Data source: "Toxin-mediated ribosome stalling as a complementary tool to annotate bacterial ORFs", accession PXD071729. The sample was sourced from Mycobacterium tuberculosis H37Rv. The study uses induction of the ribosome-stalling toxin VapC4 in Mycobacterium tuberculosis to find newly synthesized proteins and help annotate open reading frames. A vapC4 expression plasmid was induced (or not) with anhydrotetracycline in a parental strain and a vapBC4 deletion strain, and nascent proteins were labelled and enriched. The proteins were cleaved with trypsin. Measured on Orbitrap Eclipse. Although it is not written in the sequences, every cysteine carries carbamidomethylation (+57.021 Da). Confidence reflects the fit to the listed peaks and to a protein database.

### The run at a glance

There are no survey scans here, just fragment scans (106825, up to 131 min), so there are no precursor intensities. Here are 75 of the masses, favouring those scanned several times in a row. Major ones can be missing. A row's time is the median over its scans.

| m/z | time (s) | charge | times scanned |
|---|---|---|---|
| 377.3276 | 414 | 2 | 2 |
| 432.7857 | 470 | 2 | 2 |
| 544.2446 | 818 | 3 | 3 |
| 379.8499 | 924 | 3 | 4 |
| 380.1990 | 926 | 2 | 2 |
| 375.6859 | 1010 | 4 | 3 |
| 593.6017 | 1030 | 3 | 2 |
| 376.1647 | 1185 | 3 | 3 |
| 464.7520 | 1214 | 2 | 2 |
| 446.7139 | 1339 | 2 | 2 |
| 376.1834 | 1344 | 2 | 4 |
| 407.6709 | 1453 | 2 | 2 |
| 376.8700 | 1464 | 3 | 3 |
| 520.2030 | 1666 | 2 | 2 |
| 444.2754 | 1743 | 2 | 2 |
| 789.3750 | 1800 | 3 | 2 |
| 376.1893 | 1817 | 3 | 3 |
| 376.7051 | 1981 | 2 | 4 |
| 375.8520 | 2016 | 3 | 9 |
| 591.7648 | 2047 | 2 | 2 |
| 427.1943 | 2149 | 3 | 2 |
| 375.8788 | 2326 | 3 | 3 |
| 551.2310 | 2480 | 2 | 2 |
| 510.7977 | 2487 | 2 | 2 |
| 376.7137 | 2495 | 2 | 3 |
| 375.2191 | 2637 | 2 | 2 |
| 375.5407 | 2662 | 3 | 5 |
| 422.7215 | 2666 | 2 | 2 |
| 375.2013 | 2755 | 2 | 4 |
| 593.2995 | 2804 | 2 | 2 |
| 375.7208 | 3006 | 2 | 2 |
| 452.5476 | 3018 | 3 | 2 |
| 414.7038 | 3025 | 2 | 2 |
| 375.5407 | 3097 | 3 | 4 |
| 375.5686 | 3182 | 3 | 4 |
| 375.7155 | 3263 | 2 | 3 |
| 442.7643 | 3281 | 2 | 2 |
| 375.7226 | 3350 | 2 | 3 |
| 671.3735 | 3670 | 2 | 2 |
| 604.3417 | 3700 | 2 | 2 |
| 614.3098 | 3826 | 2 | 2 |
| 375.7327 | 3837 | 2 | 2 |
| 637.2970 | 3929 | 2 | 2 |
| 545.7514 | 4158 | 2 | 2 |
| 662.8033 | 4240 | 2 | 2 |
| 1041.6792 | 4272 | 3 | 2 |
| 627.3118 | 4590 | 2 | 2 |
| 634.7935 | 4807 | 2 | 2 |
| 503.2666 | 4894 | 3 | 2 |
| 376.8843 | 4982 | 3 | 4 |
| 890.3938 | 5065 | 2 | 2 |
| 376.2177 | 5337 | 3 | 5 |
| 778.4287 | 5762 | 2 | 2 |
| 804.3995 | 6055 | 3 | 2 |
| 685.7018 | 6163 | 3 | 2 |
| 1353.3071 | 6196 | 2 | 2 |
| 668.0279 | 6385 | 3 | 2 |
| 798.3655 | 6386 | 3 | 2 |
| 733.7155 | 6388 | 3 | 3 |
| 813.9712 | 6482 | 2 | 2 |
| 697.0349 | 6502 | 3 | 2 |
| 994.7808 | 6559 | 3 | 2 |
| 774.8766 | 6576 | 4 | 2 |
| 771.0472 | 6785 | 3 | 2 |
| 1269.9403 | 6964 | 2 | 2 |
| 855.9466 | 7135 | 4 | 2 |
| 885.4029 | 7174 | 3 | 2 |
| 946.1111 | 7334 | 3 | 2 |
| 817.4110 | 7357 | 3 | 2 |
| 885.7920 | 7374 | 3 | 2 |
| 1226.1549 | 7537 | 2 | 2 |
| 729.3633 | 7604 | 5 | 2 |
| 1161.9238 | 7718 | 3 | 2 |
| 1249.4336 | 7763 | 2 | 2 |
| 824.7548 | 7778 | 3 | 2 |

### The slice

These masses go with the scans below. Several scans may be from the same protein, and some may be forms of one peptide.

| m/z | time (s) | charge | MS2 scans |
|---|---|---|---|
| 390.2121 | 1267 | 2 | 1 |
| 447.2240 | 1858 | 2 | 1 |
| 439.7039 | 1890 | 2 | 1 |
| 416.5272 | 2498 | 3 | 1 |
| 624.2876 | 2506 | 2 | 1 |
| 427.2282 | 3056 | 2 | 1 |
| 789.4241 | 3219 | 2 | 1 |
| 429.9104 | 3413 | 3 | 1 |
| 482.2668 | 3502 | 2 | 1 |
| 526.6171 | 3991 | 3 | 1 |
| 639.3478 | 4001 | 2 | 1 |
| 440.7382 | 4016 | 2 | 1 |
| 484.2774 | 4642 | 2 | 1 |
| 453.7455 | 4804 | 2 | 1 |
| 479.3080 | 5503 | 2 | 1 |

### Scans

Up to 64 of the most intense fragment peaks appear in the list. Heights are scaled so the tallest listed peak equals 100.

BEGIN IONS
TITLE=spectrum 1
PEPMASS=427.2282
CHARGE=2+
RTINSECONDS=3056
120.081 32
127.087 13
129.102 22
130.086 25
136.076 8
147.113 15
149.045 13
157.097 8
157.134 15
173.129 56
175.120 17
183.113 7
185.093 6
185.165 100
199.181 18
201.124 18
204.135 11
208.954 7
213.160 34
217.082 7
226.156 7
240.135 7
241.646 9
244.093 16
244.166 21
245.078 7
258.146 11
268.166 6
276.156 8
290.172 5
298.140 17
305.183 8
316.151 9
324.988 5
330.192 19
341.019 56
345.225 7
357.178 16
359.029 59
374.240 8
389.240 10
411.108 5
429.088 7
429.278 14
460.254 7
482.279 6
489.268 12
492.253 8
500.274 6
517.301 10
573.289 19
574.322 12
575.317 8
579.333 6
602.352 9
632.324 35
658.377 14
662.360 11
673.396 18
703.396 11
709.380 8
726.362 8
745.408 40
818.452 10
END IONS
Marked peaks: none made
Potential peptides: unknown

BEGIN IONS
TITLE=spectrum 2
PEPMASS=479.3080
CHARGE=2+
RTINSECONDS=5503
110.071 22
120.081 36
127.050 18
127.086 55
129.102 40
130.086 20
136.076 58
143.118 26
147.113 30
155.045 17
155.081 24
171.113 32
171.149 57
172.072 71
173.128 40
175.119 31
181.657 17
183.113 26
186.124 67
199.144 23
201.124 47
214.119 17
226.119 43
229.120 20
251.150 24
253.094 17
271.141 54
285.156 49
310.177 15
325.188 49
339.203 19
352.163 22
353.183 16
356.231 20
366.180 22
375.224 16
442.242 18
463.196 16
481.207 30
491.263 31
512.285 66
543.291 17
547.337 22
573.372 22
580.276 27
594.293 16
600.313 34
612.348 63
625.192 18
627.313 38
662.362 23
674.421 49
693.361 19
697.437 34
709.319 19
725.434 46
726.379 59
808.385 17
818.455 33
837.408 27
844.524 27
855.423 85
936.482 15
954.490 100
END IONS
Marked peaks:
mz,ion
175.119,y1
573.372,y5
674.421,y6
844.524,y8
171.113,b2
143.118,a2
Potential peptides:
  LGLTATLIR, fairly confident
Source protein: DNA 3'-5' helicase XPB (XPB, O53873)
Probably co-isolated: LGNVVVEVDHLDK/3 at m/z 479.60, with y1 147.113, b3 285.156, y3 375.224, y4 512.285, y5 627.313, y6 726.379, y7 855.423, y8 954.490

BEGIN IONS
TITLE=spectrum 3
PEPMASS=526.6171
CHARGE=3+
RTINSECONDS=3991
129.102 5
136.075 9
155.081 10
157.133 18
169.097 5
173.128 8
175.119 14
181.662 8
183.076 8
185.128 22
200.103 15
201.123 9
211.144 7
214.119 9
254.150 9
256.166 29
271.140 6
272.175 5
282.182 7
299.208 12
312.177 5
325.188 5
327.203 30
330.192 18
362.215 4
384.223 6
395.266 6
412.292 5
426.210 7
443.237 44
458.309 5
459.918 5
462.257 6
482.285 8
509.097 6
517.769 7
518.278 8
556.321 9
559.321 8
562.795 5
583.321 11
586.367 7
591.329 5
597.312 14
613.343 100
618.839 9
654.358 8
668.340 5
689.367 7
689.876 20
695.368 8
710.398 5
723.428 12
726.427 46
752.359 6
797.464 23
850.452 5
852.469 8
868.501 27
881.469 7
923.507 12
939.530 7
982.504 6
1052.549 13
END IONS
Marked peaks:
mz,ion
175.119,y1
458.309,y4
586.367,y5
723.428,y6
362.215,y6^2+
852.469,y7
923.507,y8
462.257,y8^2+
1052.549,y9
583.321,y10^2+
618.839,y11^2+
654.358,y12^2+
689.876,y13^2+
200.103,b2
271.140,b3
517.769,y9-18^2+
183.076,b2-17
214.119,int AAA
256.166,int AAL
327.203,int AAAL
Potential peptides:
  AQAAALEAEHQAIVR, confident
Source protein: ESAT-6-like protein (A4S10_04114, A0A0E8NK05)

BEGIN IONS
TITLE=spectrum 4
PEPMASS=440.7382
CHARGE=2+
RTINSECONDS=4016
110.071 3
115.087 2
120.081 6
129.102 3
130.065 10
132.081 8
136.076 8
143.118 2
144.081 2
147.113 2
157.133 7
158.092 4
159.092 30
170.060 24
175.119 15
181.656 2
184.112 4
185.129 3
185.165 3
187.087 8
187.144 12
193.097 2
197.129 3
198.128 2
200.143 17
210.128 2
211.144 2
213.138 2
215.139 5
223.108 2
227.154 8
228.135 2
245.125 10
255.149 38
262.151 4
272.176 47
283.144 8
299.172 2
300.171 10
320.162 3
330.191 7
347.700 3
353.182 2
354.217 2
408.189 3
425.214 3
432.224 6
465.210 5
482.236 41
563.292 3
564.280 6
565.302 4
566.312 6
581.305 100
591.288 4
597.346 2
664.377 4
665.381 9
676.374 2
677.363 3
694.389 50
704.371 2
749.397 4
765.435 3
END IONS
Marked peaks:
mz,ion
175.119,y1
262.151,y2
425.214,y3
482.236,y4
581.305,y5
694.389,y6
347.700,y6^2+
300.171,b2
158.092,y1-17
245.125,y2-17
408.189,y3-17
465.210,y4-17
563.292,y5-18
564.280,y5-17
676.374,y6-18
677.363,y6-17
272.176,a2
432.224,precursor-17^2+
320.162,int VGY
136.076,Imm-Y
159.092,Imm-W
Potential peptides:
  WLVGYSR, confident
Source protein: Small ribosomal subunit protein uS7 (rpsG, P9WH29)

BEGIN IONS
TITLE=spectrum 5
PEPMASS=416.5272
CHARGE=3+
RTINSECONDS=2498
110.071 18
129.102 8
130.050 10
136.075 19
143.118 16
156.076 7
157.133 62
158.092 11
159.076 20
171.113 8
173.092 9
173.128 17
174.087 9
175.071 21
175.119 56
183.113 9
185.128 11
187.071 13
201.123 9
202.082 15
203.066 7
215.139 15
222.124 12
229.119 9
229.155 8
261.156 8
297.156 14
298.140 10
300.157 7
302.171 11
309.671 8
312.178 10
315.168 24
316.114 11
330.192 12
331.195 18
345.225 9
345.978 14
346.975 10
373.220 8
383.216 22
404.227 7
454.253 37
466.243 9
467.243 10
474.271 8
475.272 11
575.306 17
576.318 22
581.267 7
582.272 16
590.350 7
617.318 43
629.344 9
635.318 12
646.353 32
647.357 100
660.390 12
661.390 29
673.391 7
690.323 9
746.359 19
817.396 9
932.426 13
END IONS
Marked peaks:
mz,ion
175.119,y1
312.178,y2
383.216,y3
454.253,y4
617.318,y5
746.359,y6
817.396,y7
932.426,y8
203.066,b2
158.092,y1-17
298.140,b3-18
175.071,a2
300.157,int LDA
316.114,int DAE
110.071,Imm-H
136.075,Imm-Y
Potential peptides:
  DSLDAEYAAHR, confident
Source protein: DNA 3'-5' helicase XPB (XPB, O53873)

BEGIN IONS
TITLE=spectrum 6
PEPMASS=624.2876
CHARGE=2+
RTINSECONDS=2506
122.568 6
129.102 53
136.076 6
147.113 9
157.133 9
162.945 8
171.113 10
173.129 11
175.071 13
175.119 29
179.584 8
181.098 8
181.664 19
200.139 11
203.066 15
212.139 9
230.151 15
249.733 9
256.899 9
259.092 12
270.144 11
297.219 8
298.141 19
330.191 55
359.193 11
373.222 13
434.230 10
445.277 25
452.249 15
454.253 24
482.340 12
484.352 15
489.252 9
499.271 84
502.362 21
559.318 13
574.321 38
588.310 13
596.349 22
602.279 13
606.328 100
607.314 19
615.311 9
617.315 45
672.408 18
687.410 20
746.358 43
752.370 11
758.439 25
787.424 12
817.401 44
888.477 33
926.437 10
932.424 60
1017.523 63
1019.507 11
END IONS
The same neutral mass as scan 5, at another charge and at about the same time. The peaks in common include that scan's b2, y1, y4, y5, y6, y7 and y8.
Marked peaks:
mz,ion
175.119,y1
454.253,y4
617.315,y5
746.358,y6
817.401,y7
932.424,y8
203.066,b2
298.141,b3-18
175.071,a2
136.076,Imm-Y
Potential peptides:
  DSLDAEYAAHR, confident
Source protein: DNA 3'-5' helicase XPB (XPB, O53873)

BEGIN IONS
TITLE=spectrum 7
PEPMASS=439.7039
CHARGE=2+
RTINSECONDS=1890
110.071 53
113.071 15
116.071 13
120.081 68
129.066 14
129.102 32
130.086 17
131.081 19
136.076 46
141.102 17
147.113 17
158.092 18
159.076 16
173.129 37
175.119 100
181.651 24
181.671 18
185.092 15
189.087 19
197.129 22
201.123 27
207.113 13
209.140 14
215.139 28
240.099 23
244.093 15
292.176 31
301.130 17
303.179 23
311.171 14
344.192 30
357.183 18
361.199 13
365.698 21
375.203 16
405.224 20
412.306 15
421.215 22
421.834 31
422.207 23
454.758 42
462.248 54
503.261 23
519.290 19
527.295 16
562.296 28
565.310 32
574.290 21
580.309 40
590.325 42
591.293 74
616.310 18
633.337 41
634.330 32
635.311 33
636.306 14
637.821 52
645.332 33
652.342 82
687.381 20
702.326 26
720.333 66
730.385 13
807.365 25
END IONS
Marked peaks:
mz,ion
175.119,y1
361.199,y2
462.248,y3
591.293,y4
720.333,y5
807.365,y6
159.076,b2
158.092,y1-17
702.326,y5-18
131.081,a2
Potential peptides:
  ASEETWR, confident
Source protein: Putative antitoxin VapB24 (vapB24, P9WJ41)

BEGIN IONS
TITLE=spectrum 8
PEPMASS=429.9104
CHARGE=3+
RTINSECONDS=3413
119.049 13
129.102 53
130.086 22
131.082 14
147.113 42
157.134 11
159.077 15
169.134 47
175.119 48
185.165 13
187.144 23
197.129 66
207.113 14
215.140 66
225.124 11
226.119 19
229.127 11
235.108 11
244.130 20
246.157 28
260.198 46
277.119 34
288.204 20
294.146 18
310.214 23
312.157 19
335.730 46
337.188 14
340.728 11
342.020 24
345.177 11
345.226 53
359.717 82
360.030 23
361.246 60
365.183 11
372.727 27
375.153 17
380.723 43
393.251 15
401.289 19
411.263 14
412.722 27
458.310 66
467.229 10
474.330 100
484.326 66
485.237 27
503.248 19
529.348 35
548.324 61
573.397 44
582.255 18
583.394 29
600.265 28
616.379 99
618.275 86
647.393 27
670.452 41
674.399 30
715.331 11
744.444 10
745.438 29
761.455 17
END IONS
Marked peaks:
mz,ion
147.113,y1
260.198,y2
361.246,y3
474.330,y4
573.397,y5
670.452,y6
335.730,y6^2+
244.130,b2
345.177,b3
503.248,b5
618.275,b6
715.331,b7
129.102,y1-18
130.086,y1-17
226.119,b2-18
485.237,b5-18
600.265,b6-18
310.214,int PVI
312.157,int DPV
375.153,int TGTD
411.263,int PVIT
Potential peptides:
  DKTGTDPVITLK, confident
Source protein: Small ribosomal subunit protein uS7 (rpsG, P9WH29)
Probably co-isolated: NPVM(ox)LIR/2 at m/z 429.75, with y1 175.119, y2 288.204, y3 401.289, y4 548.324, y5 647.393, y6 744.444

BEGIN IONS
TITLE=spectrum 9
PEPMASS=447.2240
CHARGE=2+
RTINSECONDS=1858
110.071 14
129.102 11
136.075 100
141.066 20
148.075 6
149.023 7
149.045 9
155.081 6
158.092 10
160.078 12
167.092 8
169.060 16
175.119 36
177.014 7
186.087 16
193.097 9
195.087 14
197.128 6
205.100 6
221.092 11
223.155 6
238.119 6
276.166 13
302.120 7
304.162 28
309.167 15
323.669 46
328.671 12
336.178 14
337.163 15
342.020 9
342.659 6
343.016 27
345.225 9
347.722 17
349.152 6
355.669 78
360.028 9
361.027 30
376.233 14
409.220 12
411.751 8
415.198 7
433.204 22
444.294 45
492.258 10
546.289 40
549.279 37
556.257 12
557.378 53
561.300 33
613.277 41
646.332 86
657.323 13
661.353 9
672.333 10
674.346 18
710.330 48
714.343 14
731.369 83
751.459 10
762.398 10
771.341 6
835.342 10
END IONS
Marked peaks:
mz,ion
661.353,y6
762.398,y7
129.102,y1-18
205.100,a2
Potential peptides:
  MTADLQSK, fairly confident
Source protein: DNA 3'-5' helicase XPB (XPB, O53873)
Probably co-isolated: YGQLEER/2 at m/z 447.72, with y1 175.119, b2 221.092, y2 304.162, b3 349.152, y3 433.204, y4 546.289, y5 674.346, y6 731.369

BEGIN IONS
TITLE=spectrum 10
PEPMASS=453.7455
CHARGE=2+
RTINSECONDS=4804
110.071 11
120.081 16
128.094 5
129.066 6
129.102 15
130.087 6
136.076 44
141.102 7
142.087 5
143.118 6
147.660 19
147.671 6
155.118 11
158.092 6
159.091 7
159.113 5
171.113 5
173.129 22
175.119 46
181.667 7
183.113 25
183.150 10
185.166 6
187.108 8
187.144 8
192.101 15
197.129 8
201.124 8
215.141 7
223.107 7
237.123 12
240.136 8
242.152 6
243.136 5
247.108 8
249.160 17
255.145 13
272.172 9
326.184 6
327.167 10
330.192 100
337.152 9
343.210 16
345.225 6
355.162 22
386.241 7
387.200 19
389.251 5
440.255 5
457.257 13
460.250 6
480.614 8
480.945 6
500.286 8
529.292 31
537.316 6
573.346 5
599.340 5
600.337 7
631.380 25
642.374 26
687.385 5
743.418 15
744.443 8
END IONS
Marked peaks:
mz,ion
175.119,y1
272.172,y2
343.210,y3
529.292,y4
642.374,y5
743.418,y6
158.092,y1-17
255.145,y2-17
326.184,y3-17
247.108,b2-18
237.123,a2
136.076,Imm-Y
159.091,Imm-W
Potential peptides:
  YTLWAPR, confident
Source protein: Conserved protein (Rv3311, O53362)

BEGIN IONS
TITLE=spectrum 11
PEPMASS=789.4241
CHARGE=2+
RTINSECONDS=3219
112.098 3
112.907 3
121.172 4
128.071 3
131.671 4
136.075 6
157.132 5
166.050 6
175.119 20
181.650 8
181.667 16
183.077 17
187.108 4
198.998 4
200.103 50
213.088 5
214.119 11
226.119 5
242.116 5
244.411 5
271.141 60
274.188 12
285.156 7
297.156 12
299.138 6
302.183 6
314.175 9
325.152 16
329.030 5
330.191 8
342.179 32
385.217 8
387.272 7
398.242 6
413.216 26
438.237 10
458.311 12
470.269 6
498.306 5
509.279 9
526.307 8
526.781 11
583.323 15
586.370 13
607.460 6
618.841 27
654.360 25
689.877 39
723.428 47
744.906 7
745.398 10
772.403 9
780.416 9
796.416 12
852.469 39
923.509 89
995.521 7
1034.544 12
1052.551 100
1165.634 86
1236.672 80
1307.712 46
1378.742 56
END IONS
Same neutral mass as scan 3, in a different charge state, but 13 min earlier. The peaks in common include scan 3's y6, y7, y8, y9, y10^2+, y11^2+, y12^2+ and y13^2+.
Marked peaks:
mz,ion
175.119,y1
274.188,y2
387.272,y3
458.311,y4
586.370,y5
723.428,y6
852.469,y7
923.509,y8
1052.551,y9
526.781,y9^2+
1165.634,y10
583.323,y10^2+
1236.672,y11
618.841,y11^2+
1307.712,y12
654.360,y12^2+
1378.742,y13
689.877,y13^2+
200.103,b2
271.141,b3
342.179,b4
413.216,b5
1034.544,y9-18
744.906,y14-18^2+
745.398,y14-17^2+
183.077,b2-17
325.152,b4-17
509.279,b6-17
780.416,precursor-18^2+
214.119,int AAA
Potential peptides:
  AQAAALEAEHQAIVR, confident
Source protein: ESAT-6-like protein (A4S10_04114, A0A0E8NK05)

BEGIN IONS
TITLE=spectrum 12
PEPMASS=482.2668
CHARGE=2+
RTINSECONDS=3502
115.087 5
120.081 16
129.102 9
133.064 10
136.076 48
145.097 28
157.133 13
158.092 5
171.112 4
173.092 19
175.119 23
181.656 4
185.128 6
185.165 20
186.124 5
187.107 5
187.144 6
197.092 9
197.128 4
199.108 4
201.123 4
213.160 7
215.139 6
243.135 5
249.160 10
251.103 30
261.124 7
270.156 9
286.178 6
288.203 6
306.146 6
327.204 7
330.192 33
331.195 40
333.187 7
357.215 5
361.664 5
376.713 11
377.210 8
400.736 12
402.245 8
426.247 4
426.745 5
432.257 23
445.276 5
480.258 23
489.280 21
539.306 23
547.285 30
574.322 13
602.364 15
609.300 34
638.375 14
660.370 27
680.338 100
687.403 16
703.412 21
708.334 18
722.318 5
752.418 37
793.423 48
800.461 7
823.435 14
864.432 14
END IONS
Marked peaks:
mz,ion
175.119,y1
333.187,y3
432.257,y4
489.280,y5
602.364,y6
703.412,y7
800.461,y8
400.736,y8^2+
261.124,b2
158.092,y1-17
136.076,Imm-Y
Potential peptides:
  YPTLGVGTR, confident
Source protein: Uncharacterized protein Rv1289 (Rv1289, P9WM37)
Probably co-isolated: TAIAEFTGR/2 at m/z 483.26, with b2 173.092, b3 286.178, b4 357.215, y4 480.258, y5 609.300, y6 680.338, y7 793.423

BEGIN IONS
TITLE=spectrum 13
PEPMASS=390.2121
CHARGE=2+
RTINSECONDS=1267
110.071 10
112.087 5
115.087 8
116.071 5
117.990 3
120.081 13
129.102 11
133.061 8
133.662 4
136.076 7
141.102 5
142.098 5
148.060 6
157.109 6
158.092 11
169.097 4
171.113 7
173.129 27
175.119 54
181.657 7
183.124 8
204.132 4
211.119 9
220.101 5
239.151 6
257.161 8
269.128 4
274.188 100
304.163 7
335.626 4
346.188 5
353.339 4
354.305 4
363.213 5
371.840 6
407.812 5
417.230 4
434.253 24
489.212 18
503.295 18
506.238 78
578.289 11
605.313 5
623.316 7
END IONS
Marked peaks: none made
Potential peptides: no reliable match

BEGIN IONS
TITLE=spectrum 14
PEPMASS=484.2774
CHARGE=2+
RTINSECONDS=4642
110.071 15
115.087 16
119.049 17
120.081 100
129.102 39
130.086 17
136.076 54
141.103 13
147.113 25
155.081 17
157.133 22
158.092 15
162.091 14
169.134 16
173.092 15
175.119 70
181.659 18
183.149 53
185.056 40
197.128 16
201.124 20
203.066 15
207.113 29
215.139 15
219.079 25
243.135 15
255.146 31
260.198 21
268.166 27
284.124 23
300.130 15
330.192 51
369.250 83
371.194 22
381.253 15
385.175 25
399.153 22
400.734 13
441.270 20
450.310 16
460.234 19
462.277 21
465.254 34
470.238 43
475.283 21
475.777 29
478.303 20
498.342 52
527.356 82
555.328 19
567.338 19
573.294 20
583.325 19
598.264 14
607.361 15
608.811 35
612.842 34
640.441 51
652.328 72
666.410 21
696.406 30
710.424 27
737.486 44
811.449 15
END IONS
Marked peaks:
mz,ion
147.113,y1
260.198,y2
527.356,y5
640.441,y6
737.486,y7
369.250,y7^2+
129.102,y1-18
130.086,y1-17
203.066,a2
Potential peptides:
  DDPLGPIIK, confident
Source protein: 3-oxo-4,17-pregnadiene-20-carboxyl-CoA hydratase alpha subunit (chsH2, I6YGF8)
Probably co-isolated: RTPDLLPR/2 at m/z 484.29, with y1 175.119, b4 470.238, y4 498.342, b6 696.406, y6 710.424

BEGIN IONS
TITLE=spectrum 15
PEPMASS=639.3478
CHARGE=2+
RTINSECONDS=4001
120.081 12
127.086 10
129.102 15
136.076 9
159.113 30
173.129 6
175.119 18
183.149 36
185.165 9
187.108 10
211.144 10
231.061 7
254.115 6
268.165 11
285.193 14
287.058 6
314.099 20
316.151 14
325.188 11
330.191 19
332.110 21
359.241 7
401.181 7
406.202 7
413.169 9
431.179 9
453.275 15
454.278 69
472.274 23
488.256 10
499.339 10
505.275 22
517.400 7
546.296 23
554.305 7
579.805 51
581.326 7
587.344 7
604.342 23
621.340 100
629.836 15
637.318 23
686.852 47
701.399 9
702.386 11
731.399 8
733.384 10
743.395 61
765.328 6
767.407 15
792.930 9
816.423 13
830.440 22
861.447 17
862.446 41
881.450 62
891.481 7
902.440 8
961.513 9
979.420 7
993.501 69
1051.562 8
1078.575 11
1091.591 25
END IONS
Marked peaks:
mz,ion
175.119,y1
406.202,y4
505.275,y5
604.342,y6
767.407,y7
881.450,y8
1091.591,y10
546.296,y10^2+
187.108,b2
159.113,a2
136.076,Imm-Y
Potential peptides:
  SVPINYVVSSGR, confident
Source protein: 3-oxo-4,17-pregnadiene-20-carboxyl-CoA hydratase alpha subunit (chsH2, I6YGF8)

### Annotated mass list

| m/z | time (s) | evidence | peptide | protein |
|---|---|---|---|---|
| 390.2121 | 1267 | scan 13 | unknown | - |
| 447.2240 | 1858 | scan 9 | MTADLQSK | XPB |
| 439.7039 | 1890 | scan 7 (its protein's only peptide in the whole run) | ASEETWR | vapB24 (rests on one peptide) |
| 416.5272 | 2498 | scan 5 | DSLDAEYAAHR | XPB |
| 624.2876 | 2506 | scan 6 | DSLDAEYAAHR | XPB |
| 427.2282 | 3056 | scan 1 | unknown | - |
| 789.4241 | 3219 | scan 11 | AQAAALEAEHQAIVR | ESAT-6-like protein (A0A0E8NK05) |
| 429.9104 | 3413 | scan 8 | DKTGTDPVITLK | rpsG |
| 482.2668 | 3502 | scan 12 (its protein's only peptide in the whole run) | YPTLGVGTR | Rv1289 (rests on one peptide) |
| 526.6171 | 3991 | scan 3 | AQAAALEAEHQAIVR | ESAT-6-like protein (A0A0E8NK05) |
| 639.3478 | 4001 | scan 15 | SVPINYVVSSGR | chsH2 |
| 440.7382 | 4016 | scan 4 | WLVGYSR | rpsG |
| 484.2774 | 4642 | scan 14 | DDPLGPIIK | chsH2 |
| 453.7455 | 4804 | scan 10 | YTLWAPR | Conserved protein (O53362) |
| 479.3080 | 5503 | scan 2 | LGLTATLIR | XPB |

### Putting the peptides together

- Scans 2, 5, 6 and 9: 3 peptides of DNA 3'-5' helicase XPB (XPB, O53873). These scans cover residues 310-317, 320-328 and 515-525 of its 549 residues.
- Scans 4 and 8: 2 peptides of Small ribosomal subunit protein uS7 (rpsG, P9WH29). These scans cover residues 52-63 and 103-109 of its 156 residues.
- Scans 14 and 15: 2 peptides of 3-oxo-4,17-pregnadiene-20-carboxyl-CoA hydratase alpha subunit (chsH2, I6YGF8). These scans cover residues 84-92 and 229-240 of its 311 residues.